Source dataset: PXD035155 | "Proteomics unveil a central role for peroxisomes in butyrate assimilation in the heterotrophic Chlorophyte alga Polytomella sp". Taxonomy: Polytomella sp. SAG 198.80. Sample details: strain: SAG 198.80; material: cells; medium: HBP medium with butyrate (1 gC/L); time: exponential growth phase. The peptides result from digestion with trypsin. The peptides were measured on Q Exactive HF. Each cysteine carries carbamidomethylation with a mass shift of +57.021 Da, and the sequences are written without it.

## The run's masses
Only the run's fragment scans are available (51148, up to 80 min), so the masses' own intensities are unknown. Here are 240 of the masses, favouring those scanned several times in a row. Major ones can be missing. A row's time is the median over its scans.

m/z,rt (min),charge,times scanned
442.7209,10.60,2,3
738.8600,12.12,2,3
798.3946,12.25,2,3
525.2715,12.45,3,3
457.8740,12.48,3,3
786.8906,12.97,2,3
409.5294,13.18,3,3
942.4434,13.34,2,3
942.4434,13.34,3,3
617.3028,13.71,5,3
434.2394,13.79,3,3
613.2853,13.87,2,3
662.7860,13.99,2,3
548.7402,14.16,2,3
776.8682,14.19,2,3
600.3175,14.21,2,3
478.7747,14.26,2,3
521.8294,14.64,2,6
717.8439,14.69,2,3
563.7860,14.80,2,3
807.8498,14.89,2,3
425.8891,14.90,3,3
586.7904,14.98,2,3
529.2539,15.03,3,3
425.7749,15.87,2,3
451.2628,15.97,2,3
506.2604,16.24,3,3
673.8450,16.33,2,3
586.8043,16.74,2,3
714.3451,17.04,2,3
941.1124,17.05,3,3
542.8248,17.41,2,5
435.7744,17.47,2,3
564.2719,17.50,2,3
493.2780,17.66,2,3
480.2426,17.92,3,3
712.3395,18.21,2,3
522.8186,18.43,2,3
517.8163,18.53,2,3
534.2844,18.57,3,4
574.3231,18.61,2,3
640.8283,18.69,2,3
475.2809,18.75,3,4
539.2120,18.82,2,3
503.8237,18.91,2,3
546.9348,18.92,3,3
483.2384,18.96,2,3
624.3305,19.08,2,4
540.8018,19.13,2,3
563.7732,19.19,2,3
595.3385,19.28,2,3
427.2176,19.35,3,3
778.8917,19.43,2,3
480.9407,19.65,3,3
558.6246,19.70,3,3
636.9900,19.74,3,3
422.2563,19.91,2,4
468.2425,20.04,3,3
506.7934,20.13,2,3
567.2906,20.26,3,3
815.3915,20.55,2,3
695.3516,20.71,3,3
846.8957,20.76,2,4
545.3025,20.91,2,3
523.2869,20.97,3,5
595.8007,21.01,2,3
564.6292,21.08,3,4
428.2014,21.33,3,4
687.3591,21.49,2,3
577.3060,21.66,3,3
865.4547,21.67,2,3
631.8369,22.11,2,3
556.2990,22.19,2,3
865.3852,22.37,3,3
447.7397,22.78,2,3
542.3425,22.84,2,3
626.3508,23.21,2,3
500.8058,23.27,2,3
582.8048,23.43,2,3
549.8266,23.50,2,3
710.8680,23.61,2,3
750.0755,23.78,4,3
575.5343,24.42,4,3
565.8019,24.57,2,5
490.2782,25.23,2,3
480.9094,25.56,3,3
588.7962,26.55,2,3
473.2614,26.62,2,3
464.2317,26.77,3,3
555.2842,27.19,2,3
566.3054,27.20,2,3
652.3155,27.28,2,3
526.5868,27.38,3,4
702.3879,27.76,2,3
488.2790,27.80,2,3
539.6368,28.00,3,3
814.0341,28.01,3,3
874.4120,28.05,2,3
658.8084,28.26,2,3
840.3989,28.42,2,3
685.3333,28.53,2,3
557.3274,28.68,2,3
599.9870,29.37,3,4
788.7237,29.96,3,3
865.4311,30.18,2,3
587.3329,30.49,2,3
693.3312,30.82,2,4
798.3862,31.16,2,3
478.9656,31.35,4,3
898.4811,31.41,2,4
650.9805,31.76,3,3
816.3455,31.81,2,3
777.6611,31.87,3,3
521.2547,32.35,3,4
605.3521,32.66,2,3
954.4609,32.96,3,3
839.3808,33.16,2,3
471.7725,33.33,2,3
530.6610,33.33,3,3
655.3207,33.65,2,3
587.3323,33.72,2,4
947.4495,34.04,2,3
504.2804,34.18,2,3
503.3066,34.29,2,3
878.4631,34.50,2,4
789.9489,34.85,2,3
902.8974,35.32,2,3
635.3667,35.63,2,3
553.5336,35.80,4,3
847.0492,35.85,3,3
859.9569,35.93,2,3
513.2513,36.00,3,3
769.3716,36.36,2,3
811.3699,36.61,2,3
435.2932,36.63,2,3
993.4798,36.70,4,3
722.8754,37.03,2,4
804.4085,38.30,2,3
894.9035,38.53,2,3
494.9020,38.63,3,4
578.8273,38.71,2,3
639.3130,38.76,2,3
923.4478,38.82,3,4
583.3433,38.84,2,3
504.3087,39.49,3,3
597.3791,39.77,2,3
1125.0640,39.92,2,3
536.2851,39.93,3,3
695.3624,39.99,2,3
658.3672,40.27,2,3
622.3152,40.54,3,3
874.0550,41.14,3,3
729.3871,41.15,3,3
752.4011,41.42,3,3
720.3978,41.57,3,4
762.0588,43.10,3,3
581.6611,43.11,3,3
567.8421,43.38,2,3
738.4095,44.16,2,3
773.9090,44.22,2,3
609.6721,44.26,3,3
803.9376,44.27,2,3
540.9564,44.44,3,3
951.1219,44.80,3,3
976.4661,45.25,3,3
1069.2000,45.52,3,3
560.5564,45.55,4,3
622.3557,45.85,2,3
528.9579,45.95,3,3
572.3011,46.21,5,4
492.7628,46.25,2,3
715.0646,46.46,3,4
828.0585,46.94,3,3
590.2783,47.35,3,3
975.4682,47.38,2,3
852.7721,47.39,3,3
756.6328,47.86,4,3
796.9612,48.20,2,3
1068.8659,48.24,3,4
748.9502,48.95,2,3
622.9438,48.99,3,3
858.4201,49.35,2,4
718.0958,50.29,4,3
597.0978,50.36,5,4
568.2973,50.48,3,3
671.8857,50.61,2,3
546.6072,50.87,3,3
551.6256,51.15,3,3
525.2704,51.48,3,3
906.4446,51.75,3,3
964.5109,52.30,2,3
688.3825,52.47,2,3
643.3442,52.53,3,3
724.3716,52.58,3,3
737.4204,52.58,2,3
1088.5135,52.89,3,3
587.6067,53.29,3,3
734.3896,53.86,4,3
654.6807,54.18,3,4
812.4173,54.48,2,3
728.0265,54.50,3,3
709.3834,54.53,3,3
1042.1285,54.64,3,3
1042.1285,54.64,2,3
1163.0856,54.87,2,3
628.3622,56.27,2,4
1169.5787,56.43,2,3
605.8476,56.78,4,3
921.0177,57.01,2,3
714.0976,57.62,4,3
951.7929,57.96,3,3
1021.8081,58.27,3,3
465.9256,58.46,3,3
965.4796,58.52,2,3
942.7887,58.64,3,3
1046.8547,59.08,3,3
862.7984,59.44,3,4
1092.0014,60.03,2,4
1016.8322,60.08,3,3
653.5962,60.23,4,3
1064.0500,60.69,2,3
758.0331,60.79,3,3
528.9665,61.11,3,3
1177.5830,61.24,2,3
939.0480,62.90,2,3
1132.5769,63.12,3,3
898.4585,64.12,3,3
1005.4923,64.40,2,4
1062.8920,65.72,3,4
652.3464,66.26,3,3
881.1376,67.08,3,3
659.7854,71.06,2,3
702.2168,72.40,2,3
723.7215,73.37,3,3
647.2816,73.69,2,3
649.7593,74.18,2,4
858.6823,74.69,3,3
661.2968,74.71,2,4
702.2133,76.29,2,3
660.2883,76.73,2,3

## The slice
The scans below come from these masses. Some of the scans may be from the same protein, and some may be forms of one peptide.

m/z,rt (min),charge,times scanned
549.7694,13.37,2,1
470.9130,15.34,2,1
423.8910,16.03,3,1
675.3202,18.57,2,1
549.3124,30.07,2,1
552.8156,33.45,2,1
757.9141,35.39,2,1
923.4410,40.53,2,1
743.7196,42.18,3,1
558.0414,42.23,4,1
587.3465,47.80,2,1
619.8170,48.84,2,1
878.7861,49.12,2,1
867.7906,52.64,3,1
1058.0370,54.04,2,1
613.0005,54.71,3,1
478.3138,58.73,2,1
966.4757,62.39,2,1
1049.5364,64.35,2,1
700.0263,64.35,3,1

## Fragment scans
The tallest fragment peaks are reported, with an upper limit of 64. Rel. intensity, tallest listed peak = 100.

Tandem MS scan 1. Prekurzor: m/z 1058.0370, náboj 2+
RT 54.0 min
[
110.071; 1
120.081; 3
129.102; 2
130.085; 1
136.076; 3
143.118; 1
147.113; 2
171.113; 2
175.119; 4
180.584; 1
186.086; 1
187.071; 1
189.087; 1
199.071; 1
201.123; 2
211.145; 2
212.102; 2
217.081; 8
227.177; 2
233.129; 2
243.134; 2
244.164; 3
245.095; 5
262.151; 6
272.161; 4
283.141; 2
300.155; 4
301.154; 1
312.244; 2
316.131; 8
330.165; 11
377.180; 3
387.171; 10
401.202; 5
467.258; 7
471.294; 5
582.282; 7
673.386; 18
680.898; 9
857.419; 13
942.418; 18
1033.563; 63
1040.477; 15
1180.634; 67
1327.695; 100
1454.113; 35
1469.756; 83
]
Fragment assignments:
120.081: immonium F
129.102: y1-18
130.085: y1-17
147.113: y1
186.086: int. GQ
189.087: a2
199.071: b2-18
217.081: b2
243.134: int. EI
245.095: int. PM[+15.9949]
316.131: int. APM[+15.9949]
330.165: b3
387.171: int. APM[+15.9949]A
401.202: b4
673.386: y6
1033.563: y10
1180.634: y11
1327.695: y12
Peptide candidates:
1. SEIAPM[+15.9949]AAFFGGFVGQEIVK via the M+1 peak, 0.90
From: Ubiquitin-like 1-activating enzyme E1A (PPAR00522_LOCUS17357, A0A7S0VEH5, Polytomella parva)

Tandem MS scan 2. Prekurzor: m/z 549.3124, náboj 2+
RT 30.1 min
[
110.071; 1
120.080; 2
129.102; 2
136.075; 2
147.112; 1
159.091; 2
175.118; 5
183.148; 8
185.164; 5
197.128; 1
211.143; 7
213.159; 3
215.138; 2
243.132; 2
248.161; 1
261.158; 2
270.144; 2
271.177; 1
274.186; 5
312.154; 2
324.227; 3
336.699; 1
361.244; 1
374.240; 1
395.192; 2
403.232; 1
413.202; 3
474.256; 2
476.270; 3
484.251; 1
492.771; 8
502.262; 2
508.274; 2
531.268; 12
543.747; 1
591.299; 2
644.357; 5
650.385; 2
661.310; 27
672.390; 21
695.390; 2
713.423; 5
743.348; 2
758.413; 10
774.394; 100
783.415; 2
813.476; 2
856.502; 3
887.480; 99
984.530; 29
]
Fragment assignments:
175.118: y1
183.148: a2
211.143: b2
215.138: int. LE-28
243.132: int. LE
274.186: y2
324.227: b3
403.232: y3
484.251: y8-17^2
492.771: y8^2
661.310: y5
695.390: b6
774.394: y6
887.480: y7
984.530: y8
Peptide candidates:
1. LPLLEEEVR, 0.99
From: ArsA/GET3 Anion-transporting ATPase-like domain-containing protein (PPAR00522_LOCUS7764, A0A7S0UTW4, Polytomella parva)

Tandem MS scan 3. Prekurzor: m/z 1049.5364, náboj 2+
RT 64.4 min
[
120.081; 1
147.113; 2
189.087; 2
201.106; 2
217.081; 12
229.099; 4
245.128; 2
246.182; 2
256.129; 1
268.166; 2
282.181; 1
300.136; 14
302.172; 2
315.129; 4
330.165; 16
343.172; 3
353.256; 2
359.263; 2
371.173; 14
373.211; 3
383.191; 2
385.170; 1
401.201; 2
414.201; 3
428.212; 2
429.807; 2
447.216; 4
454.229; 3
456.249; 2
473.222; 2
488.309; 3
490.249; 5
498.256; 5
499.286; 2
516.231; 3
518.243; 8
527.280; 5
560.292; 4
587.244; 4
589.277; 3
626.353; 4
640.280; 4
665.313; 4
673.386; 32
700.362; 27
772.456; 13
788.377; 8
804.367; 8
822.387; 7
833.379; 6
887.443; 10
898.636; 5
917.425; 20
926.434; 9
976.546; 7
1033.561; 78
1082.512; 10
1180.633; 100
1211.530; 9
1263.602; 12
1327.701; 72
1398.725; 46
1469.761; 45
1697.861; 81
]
Fragment assignments:
120.081: immonium F
147.113: y1
189.087: a2
201.106: int. PM-28
217.081: b2
229.099: int. PM
246.182: y2
282.181: int. IAP
300.136: int. APM
302.172: a3
315.129: int. GQE
330.165: b3
359.263: y3
371.173: int. APMA
383.191: b4-18
401.201: b4
428.212: int. GQEI
488.309: y4
498.256: b5
518.243: int. PMAAF
665.313: int. PMAAFF
673.386: y6
772.456: y7
976.546: y9
1033.561: y10
1180.633: y11
1327.701: y12
1398.725: y13
1469.761: y14
1697.861: y16
Peptide candidates:
1. SEIAPMAAFFGGFVGQEIVK, 0.99
From: Ubiquitin-like 1-activating enzyme E1A (PPAR00522_LOCUS17357, A0A7S0VEH5, Polytomella parva)

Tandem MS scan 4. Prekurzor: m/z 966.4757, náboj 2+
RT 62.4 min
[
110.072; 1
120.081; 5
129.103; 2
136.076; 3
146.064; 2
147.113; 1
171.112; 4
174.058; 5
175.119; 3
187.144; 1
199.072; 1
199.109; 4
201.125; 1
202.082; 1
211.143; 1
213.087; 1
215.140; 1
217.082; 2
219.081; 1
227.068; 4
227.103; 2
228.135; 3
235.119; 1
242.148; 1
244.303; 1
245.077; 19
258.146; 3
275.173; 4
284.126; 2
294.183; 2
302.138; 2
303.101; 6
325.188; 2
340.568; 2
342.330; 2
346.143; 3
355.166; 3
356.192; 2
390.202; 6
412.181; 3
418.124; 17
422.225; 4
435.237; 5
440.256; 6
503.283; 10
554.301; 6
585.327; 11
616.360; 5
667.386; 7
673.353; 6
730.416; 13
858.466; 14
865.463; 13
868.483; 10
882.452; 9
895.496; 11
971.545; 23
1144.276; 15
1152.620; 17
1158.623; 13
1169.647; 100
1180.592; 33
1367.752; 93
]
Fragment assignments:
120.081: immonium F
129.103: y1-18
146.064: a1
147.113: y1
171.112: int. PT-28
174.058: b1
187.144: int. TL-28
199.109: int. PT
215.140: int. TL
217.082: int. ED-28
227.068: int. ED-18
228.135: int. NI
242.148: int. LQ
245.077: int. ED
258.146: y2-17
275.173: y2
303.101: b2
356.192: int. LQN
390.202: y3
418.124: b3
503.283: y4
585.327: y10^2
616.360: y5
730.416: y6
858.466: y7
971.545: y8
1152.620: y10-17
1169.647: y10
1367.752: y12
Peptide candidates:
1. [+42.0106]-MEDFPTPTLQNILDQK, 0.99
From: ArsA/GET3 Anion-transporting ATPase-like domain-containing protein (PPAR00522_LOCUS7764, A0A7S0UTW4, Polytomella parva)

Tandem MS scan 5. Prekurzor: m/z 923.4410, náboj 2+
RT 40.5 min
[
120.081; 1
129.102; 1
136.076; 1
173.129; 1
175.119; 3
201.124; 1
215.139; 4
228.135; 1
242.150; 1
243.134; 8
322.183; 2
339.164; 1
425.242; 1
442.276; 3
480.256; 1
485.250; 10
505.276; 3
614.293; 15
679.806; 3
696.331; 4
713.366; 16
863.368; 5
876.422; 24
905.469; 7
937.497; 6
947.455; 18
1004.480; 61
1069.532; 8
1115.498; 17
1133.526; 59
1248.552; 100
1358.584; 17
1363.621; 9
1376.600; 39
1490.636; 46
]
Fragment assignments:
120.081: immonium F
136.076: immonium Y
175.119: y1
215.139: a2
228.135: int. LN
243.134: b2
322.183: y2
485.250: y3
614.293: y4
679.806: y11-18^2
713.366: y5
876.422: y6
947.455: y7
1004.480: y8
1115.498: b10-18
1248.552: y10
1358.584: y11-18
1376.600: y11
1490.636: y12
Peptide candidates:
1. LELNQDEGAYVEYFR, 0.99
From: Translocation protein SEC62 (PPAR00522_LOCUS10353, A0A7S0YFT9, Polytomella parva)

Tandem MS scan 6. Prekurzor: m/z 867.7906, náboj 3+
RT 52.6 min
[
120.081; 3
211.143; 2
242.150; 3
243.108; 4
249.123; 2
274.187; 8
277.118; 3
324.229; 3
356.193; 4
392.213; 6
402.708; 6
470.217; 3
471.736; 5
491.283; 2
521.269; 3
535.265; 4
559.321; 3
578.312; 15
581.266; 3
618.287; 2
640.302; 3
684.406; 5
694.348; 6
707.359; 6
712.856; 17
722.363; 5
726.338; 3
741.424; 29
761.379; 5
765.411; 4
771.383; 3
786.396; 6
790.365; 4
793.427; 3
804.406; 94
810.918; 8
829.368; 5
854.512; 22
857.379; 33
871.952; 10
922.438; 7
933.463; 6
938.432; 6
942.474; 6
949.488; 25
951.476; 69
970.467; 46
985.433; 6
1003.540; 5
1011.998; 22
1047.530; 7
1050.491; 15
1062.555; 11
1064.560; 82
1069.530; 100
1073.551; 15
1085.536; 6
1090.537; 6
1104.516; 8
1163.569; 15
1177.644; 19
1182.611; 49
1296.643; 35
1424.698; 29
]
Fragment assignments:
120.081: immonium F
242.150: int. QI
243.108: int. NQ
249.123: a2
277.118: b2
356.193: int. INQ
392.213: y4
402.708: y8^2
491.283: y5
535.265: b9^2
578.312: y6
707.359: y7
712.856: b12^2
786.396: y8-18
804.406: y8
857.379: b7
933.463: y9-18
951.476: y9
970.467: b8
1047.530: y10-17
1064.560: y10
1069.530: b9
1177.644: y11
1182.611: b10
1296.643: b11
1424.698: b12
Peptide candidates:
1. FEIDTHNIVINQIIFPESVGTSK, 0.99
From: ArsA/GET3 Anion-transporting ATPase-like domain-containing protein (PPAR00522_LOCUS7764, A0A7S0UTW4, Polytomella parva)

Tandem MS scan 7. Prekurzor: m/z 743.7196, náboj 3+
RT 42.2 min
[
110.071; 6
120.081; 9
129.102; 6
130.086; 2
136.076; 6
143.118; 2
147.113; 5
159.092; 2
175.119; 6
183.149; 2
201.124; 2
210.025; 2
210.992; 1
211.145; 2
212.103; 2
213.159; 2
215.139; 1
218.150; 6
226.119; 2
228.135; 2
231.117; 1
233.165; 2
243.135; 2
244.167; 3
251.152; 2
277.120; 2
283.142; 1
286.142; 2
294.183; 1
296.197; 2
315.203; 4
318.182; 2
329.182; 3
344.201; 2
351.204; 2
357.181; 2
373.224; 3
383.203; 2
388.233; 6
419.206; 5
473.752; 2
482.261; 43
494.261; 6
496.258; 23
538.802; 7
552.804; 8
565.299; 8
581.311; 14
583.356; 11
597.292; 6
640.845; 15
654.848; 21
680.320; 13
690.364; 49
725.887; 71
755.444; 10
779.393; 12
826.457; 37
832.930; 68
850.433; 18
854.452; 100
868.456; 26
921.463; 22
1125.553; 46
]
Fragment assignments:
110.071: immonium H
120.081: immonium F
129.102: y1-18
130.086: y1-17
147.113: y1
201.124: y2-17
218.150: y2
226.119: int. PQ
251.152: int. LH
277.120: int. FE
286.142: int. AVD
318.182: int. LGF
329.182: y3-18
419.206: b3
494.261: y4
496.258: b8^2
552.804: b9^2
565.299: y5
581.311: b10^2
654.848: b11^2
680.320: y6
690.364: b12^2
725.887: b13^2
779.393: y7
826.457: a7
832.930: b15^2
850.433: y8
854.452: b7
868.456: b16^2
921.463: y9
1125.553: y11
Peptide candidates:
1. FDRPPQLHLGFAAVDAFEAK, 0.99
From: Ubiquitin-like 1-activating enzyme E1A (PPAR00522_LOCUS17357, A0A7S0VEH5, Polytomella parva)

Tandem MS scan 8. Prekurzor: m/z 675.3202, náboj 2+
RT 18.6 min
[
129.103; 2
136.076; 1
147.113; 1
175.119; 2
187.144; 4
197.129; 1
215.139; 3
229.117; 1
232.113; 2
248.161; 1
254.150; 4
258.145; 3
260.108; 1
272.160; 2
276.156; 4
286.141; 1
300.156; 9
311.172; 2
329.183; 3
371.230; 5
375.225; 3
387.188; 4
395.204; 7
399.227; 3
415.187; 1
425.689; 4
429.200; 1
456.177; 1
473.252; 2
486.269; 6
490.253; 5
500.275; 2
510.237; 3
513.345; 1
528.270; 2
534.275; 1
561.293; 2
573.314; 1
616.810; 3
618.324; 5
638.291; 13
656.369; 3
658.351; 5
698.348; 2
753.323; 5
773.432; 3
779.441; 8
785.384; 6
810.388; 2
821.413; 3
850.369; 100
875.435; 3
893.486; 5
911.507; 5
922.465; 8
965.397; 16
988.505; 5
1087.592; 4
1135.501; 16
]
Fragment assignments:
136.076: immonium Y
175.119: y1
187.144: a2
197.129: b2-18
215.139: b2
229.117: int. LD
254.150: b3-18
272.160: b3
286.141: int. GLD
387.188: int. TGLD
395.204: y3
425.689: y7^2
500.275: b5
510.237: y4
638.291: y5
753.323: y6
850.369: y7
965.397: y8
1135.501: y10
Peptide candidates:
1. LTGLDPDQDYGR, 0.99
From: Ubiquitin-like 1-activating enzyme E1A (PPAR00522_LOCUS17357, A0A7S0VEH5, Polytomella parva)

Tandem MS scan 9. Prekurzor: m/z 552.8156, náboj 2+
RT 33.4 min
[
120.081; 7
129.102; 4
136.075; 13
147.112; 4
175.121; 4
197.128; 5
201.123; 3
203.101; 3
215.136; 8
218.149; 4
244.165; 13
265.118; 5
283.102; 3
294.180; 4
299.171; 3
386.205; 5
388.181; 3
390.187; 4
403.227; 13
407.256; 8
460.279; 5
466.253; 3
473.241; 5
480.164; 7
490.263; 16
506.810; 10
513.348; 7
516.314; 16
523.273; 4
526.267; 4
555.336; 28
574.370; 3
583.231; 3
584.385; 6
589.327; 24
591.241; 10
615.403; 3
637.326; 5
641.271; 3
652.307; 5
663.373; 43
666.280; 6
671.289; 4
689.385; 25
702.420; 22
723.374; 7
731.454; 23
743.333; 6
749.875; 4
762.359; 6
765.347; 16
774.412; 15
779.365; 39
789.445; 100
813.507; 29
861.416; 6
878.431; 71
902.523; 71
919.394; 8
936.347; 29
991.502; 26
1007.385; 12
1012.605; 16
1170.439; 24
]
Fragment assignments:
175.121: y1
203.101: b2
473.241: y4-17
490.263: y4
589.327: y5
702.420: y6
789.445: y7
902.523: y8
Peptide candidates:
1. TTLSLVDLSR, 0.99
From: N-acetyltransferase domain-containing protein (PPAR00522_LOCUS18053, A0A7S0VC10, Polytomella parva)

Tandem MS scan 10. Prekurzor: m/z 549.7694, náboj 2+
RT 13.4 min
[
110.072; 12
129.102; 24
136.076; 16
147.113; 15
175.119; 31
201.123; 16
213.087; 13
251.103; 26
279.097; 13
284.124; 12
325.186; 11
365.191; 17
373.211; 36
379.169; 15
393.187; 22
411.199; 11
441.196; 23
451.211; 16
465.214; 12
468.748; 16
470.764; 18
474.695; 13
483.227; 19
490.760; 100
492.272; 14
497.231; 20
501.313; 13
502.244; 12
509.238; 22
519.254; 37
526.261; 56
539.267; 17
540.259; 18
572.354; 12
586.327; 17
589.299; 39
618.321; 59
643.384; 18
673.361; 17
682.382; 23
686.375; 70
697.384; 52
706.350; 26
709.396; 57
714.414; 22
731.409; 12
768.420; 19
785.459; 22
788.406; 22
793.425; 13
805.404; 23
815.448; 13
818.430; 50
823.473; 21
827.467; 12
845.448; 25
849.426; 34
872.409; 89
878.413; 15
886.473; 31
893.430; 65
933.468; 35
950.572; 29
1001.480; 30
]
Fragment assignments:
129.102: y1-18
147.113: y1
213.087: b2
284.124: b3
686.375: y6
1001.480: y9
Peptide candidates:
1. PDAEPIDDVK, 0.90
From: Translocation protein SEC62 (PPAR00522_LOCUS10353, A0A7S0YFT9, Polytomella parva)

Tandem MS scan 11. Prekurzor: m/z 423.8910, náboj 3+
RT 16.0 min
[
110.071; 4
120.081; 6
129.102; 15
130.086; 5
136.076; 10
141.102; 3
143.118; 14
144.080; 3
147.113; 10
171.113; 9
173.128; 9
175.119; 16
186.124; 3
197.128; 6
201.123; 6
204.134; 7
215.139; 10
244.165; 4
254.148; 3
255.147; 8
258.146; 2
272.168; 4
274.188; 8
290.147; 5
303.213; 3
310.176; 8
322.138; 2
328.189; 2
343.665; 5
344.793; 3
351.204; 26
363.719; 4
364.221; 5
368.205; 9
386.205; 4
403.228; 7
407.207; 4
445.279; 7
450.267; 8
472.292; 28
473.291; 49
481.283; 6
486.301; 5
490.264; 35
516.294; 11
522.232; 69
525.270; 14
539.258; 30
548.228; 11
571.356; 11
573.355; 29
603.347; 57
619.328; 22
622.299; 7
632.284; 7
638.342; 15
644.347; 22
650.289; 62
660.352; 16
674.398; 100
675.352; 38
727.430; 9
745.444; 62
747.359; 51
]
Fragment assignments:
120.081: immonium F
129.102: y1-18
130.086: y1-17
136.076: immonium Y
147.113: y1
186.124: y2-18
204.134: y2
351.204: y3
407.207: b3
450.267: y4
522.232: b4
603.347: y6-17
622.299: a5
632.284: b5-18
650.289: b5
Peptide candidates:
1. RYSDQVAVFGK, 0.99
From: Ubiquitin-like 1-activating enzyme E1A (PPAR00522_LOCUS17357, A0A7S0VEH5, Polytomella parva)

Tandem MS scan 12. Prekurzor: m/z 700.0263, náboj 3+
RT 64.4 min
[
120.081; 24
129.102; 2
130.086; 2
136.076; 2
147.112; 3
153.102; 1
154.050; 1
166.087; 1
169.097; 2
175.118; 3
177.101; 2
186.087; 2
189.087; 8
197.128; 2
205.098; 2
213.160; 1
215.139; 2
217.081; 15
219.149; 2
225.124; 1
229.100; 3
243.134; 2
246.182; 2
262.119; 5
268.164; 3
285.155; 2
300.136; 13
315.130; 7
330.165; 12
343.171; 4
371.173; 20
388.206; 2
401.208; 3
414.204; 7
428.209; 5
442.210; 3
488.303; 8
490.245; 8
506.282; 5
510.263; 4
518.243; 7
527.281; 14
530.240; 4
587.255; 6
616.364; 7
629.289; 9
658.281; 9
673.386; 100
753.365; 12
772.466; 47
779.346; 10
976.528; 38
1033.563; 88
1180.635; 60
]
Same neutral mass as scan 3, in a different charge state and at about the same time. Shared peaks include that scan's b3, b4, y1, y2, y4, y6, y10 and y11.
Fragment assignments:
120.081: immonium F
129.102: y1-18
130.086: y1-17
147.112: y1
169.097: int. AP
177.101: int. FG-28
186.087: int. GQ
189.087: a2
205.098: int. FG
213.160: int. IV
215.139: int. EI-28
217.081: b2
225.124: int. EI-18
229.100: int. PM
243.134: int. EI
246.182: y2
262.119: int. FGG
285.155: int. VGQ
300.136: int. APM
315.130: int. GQE
330.165: b3
371.173: int. APMA
401.208: b4
488.303: y4
518.243: int. PMAAF
616.364: y5
629.289: b6
673.386: y6
753.365: b8-18
1033.563: y10
1180.635: y11
Peptide candidates:
1. SEIAPMAAFFGGFVGQEIVK, 0.99
From: Ubiquitin-like 1-activating enzyme E1A (PPAR00522_LOCUS17357, A0A7S0VEH5, Polytomella parva)

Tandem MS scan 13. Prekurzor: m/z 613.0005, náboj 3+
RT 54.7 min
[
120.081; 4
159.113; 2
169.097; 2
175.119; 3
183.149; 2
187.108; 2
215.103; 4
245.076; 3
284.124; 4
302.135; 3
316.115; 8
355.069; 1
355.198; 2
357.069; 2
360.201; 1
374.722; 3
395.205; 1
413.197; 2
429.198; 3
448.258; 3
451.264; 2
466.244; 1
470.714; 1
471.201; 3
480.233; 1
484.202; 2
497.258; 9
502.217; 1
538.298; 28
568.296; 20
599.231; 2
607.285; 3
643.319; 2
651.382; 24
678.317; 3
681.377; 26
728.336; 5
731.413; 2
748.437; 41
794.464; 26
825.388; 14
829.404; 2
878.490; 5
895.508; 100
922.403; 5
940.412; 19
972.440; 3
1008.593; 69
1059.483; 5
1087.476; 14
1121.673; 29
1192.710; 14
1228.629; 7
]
Fragment assignments:
175.119: y1
187.108: a2
215.103: b2
245.076: int. DE
284.124: b3-18
302.135: b3
316.115: int. DEA
360.201: y3
429.198: int. DEAL
448.258: y8^2
480.233: y4-17
497.258: y4
568.296: y5
681.377: y6
794.464: y7
829.404: b8
878.490: y8-17
895.508: y8
1008.593: y9
1121.673: y10
1192.710: y11
Peptide candidates:
1. VDSVDEALLTLLAHNAR, 0.99
From: Ubiquitin-like 1-activating enzyme E1A (PPAR00522_LOCUS17357, A0A7S0VEH5, Polytomella parva)

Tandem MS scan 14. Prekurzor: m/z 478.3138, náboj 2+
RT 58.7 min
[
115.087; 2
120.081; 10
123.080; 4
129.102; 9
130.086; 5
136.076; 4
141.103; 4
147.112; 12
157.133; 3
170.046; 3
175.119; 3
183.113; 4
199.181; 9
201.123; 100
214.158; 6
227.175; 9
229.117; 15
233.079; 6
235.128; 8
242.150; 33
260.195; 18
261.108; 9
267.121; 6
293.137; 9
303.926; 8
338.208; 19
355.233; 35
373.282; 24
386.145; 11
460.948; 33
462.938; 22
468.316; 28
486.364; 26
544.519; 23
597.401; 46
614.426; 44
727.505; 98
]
Fragment assignments:
129.102: y1-18
130.086: y1-17
147.112: y1
199.181: int. LL-28
201.123: a2
227.175: int. LL
229.117: b2
242.150: int. LQ
260.195: y2
355.233: int. LLQ
373.282: y3
468.316: int. LLQI
486.364: y4
597.401: y5-17
614.426: y5
727.505: y6
Peptide candidates:
1. DLLQILLK, 0.99
From: Translocation protein SEC62 (PPAR00522_LOCUS10353, A0A7S0YFT9, Polytomella parva)

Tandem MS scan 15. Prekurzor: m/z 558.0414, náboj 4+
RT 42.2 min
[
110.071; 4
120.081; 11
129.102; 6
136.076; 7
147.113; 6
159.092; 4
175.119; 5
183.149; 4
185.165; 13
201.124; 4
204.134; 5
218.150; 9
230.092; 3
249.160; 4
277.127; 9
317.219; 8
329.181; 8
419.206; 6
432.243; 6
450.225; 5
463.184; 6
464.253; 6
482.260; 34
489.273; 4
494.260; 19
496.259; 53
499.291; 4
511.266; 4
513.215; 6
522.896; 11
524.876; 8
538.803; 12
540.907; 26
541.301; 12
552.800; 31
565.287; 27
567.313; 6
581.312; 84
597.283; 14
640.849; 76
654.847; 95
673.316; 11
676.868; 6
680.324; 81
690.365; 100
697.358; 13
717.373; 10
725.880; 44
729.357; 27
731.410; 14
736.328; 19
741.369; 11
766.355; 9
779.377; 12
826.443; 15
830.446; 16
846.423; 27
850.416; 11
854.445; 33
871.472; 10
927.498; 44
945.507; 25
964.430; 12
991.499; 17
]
Same neutral mass as scan 7, in a different charge state and at about the same time. Recurring here: that scan's b12^2, b13^2, y1, y2, y4, y5, y6 and y8.
Fragment assignments:
110.071: immonium H
120.081: immonium F
129.102: y1-18
147.113: y1
201.124: y2-17
218.150: y2
329.181: y3-18
419.206: b3
463.184: int. DAFE
494.260: y4
496.259: b8^2
552.800: b9^2
565.287: y5
581.312: b10^2
654.847: b11^2
680.324: y6
690.365: b12^2
717.373: b13-17^2
725.880: b13^2
741.369: b6
850.416: y8
854.445: b7
991.499: b8
Peptide candidates:
1. FDRPPQLHLGFAAVDAFEAK, 0.99
From: Ubiquitin-like 1-activating enzyme E1A (PPAR00522_LOCUS17357, A0A7S0VEH5, Polytomella parva)

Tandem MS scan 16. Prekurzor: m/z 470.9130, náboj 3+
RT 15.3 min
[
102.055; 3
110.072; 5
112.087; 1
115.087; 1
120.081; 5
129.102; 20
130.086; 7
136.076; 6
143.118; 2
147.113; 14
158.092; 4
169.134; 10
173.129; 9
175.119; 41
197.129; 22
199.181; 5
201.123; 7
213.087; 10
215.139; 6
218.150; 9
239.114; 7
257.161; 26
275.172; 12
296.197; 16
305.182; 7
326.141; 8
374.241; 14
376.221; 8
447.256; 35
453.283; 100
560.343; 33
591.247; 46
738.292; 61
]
Fragment assignments:
102.055: immonium E
110.072: immonium H
129.102: y1-18
130.086: y1-17
147.113: y1
201.123: y2-17
213.087: int. PD
218.150: y2
239.114: b2
305.182: y3
376.221: y4
447.256: y5
560.343: y6
591.247: b6-18
Peptide candidates:
1. THSPDAELLAASAK, 0.99
From: Translocation protein SEC62 (PPAR00522_LOCUS10353, A0A7S0YFT9, Polytomella parva)

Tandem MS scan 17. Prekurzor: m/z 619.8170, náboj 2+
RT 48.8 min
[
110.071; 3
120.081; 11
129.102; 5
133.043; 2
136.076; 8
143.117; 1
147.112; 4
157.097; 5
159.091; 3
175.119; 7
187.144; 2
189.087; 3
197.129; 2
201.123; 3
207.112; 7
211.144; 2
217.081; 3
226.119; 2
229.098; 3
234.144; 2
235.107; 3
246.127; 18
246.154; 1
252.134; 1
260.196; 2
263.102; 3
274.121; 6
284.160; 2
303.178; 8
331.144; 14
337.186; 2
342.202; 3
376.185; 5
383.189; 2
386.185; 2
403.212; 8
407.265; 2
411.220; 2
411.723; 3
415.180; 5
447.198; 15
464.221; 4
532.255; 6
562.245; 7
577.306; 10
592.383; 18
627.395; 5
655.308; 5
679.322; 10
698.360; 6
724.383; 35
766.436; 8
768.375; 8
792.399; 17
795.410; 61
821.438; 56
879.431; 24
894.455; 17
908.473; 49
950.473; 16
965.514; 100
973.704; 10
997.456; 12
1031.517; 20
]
Fragment assignments:
120.081: immonium F
133.043: a1
159.091: immonium W
175.119: y1
246.127: a2
246.154: y2
274.121: b2
331.144: b3
447.198: y3-17
464.221: y3
577.306: y4
795.410: y6
965.514: y8
Peptide candidates:
1. CLGIAFIW[+31.9898]AR, 0.90
From: Ubiquitin-like 1-activating enzyme E1A (PPAR00522_LOCUS17357, A0A7S0VEH5, Polytomella parva)

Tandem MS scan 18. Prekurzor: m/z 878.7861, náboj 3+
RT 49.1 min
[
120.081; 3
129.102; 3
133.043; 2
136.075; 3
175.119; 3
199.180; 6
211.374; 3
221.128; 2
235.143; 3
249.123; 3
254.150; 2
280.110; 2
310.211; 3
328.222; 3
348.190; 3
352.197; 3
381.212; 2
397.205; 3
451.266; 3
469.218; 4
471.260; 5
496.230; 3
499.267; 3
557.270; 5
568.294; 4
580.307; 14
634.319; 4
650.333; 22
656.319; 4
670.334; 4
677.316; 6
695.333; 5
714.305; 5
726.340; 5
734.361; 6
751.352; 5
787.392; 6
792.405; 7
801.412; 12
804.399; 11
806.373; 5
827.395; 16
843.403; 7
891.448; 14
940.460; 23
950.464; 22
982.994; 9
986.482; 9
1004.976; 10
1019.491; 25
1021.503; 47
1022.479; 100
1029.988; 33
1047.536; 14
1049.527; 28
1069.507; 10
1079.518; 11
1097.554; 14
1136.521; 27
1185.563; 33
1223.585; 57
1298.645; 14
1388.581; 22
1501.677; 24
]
Fragment assignments:
120.081: immonium F
129.102: y1-18
352.197: b3
381.212: y3
499.267: b4
714.305: y6
827.395: y7
1069.507: y9
1223.585: y11
Peptide candidates:
1. TLHFKPLAQ[+0.9840]SLSSPGEILMSDFSK, 0.55
2. TLHFKPLAQSLSSPGEILMSDFSK via the M+1 peak, 0.30
From: Ubiquitin-like 1-activating enzyme E1A (PPAR00522_LOCUS17357, A0A7S0VEH5, Polytomella parva), if the peptide is right

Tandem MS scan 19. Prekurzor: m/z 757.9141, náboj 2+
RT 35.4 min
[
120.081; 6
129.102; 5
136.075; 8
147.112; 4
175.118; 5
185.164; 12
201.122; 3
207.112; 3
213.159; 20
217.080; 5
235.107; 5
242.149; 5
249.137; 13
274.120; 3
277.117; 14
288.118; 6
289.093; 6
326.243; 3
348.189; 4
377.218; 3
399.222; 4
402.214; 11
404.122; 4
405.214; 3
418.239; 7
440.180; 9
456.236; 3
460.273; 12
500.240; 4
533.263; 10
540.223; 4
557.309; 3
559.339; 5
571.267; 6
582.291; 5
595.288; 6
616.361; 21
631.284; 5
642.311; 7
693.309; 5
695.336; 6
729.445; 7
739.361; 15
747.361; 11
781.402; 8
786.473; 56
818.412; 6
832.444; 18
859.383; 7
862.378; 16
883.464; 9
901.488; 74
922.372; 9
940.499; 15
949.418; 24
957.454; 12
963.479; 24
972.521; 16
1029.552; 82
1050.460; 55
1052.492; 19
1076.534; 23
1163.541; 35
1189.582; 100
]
Fragment assignments:
129.102: y1-18
147.112: y1
185.164: a2
201.122: y2-17
213.159: b2
274.120: int. IC
289.093: int. CGA
326.243: b3
399.222: int. LGVE
404.122: int. CGAN[+0.9840]
460.273: y4
559.339: y5
595.288: y12^2
616.361: y6
729.445: y7
786.473: y8
901.488: y9
972.521: y10
1029.552: y11
1189.582: y12
Peptide candidates:
1. VLICGAN[+0.9840]GLGVEIAK, 0.99
From: Ubiquitin-like 1-activating enzyme E1A (PPAR00522_LOCUS17357, A0A7S0VEH5, Polytomella parva)

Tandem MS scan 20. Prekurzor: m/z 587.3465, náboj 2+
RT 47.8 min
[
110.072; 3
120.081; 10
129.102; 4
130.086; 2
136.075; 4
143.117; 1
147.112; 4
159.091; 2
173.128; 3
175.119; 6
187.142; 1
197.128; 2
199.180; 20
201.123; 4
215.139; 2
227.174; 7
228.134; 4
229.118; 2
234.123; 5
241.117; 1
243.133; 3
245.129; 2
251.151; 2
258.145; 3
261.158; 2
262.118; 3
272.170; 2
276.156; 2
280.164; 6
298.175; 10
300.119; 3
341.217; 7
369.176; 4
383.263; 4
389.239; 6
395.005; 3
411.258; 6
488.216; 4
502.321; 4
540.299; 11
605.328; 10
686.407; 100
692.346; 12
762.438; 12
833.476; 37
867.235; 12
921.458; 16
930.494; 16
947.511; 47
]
Fragment assignments:
120.081: immonium F
129.102: y1-18
130.086: y1-17
147.112: y1
173.128: int. SL-28
199.180: a2
201.123: int. SL
215.139: int. LE-28
227.174: b2
228.134: int. LN
234.123: int. NF-28
243.133: int. LE
245.129: int. FP
258.145: y2-18
262.118: int. NF
276.156: y2
280.164: int. PSL-18
298.175: int. PSL
341.217: b3
389.239: y3
411.258: int. PSLL
502.321: y4
540.299: int. PSLLE
686.407: y6
833.476: y7
930.494: y8-17
947.511: y8
Peptide candidates:
1. LLNFPSLLEK, 0.99
From: ArsA/GET3 Anion-transporting ATPase-like domain-containing protein (PPAR00522_LOCUS7764, A0A7S0UTW4, Polytomella parva)

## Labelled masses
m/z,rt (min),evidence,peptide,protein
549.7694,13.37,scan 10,PDAEPIDDVK,Translocation protein SEC62 (A0A7S0YFT9)
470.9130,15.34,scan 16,THSPDAELLAASAK,Translocation protein SEC62 (A0A7S0YFT9)
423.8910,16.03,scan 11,RYSDQVAVFGK,Ubiquitin-like 1-activating enzyme E1A (A0A7S0VEH5)
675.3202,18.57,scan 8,LTGLDPDQDYGR,Ubiquitin-like 1-activating enzyme E1A (A0A7S0VEH5)
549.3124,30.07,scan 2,LPLLEEEVR,ArsA/GET3 Anion-transporting ATPase-like domain-containing protein (A0A7S0UTW4)
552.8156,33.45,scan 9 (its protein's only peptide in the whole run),TTLSLVDLSR,N-acetyltransferase domain-containing protein (A0A7S0VC10) (rests on one peptide)
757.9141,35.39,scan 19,VLICGAN[+0.9840]GLGVEIAK,Ubiquitin-like 1-activating enzyme E1A (A0A7S0VEH5)
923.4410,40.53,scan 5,LELNQDEGAYVEYFR,Translocation protein SEC62 (A0A7S0YFT9)
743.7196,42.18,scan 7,FDRPPQLHLGFAAVDAFEAK,Ubiquitin-like 1-activating enzyme E1A (A0A7S0VEH5)
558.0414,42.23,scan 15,FDRPPQLHLGFAAVDAFEAK,Ubiquitin-like 1-activating enzyme E1A (A0A7S0VEH5)
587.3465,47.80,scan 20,LLNFPSLLEK,ArsA/GET3 Anion-transporting ATPase-like domain-containing protein (A0A7S0UTW4)
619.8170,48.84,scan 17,CLGIAFIW[+31.9898]AR,Ubiquitin-like 1-activating enzyme E1A (A0A7S0VEH5)
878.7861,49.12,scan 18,TLHFKPLAQ[+0.9840]SLSSPGEILMSDFSK (uncertain),"Ubiquitin-like 1-activating enzyme E1A (A0A7S0VEH5), if the peptide is right"
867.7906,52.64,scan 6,FEIDTHNIVINQIIFPESVGTSK,ArsA/GET3 Anion-transporting ATPase-like domain-containing protein (A0A7S0UTW4)
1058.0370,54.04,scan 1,SEIAPM[+15.9949]AAFFGGFVGQEIVK via the M+1 peak,Ubiquitin-like 1-activating enzyme E1A (A0A7S0VEH5)
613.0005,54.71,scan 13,VDSVDEALLTLLAHNAR,Ubiquitin-like 1-activating enzyme E1A (A0A7S0VEH5)
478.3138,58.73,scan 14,DLLQILLK,Translocation protein SEC62 (A0A7S0YFT9)
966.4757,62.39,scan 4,[+42.0106]-MEDFPTPTLQNILDQK,ArsA/GET3 Anion-transporting ATPase-like domain-containing protein (A0A7S0UTW4)
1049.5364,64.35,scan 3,SEIAPMAAFFGGFVGQEIVK,Ubiquitin-like 1-activating enzyme E1A (A0A7S0VEH5)
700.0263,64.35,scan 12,SEIAPMAAFFGGFVGQEIVK,Ubiquitin-like 1-activating enzyme E1A (A0A7S0VEH5)

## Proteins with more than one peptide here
- Scans 1, 3, 7, 8, 11, 12, 13, 15, 17 and 19: 7 peptides of Ubiquitin-like 1-activating enzyme E1A (PPAR00522_LOCUS17357, A0A7S0VEH5, Polytomella parva). These scans cover residues 57-71, 169-178, 268-279, 318-337, 373-409 and 452-462 of its 510 residues. Scan 18 may belong here too.
- Scans 2, 4, 6 and 20: 4 peptides of ArsA/GET3 Anion-transporting ATPase-like domain-containing protein (PPAR00522_LOCUS7764, A0A7S0UTW4, Polytomella parva). These scans cover residues 1-16, 150-159, 246-268 and 296-304 of its 353 residues.
- Scans 5, 10, 14 and 16: 4 peptides of Translocation protein SEC62 (PPAR00522_LOCUS10353, A0A7S0YFT9, Polytomella parva). These scans cover residues 2-11, 30-44, 78-85 and 251-264 of its 290 residues.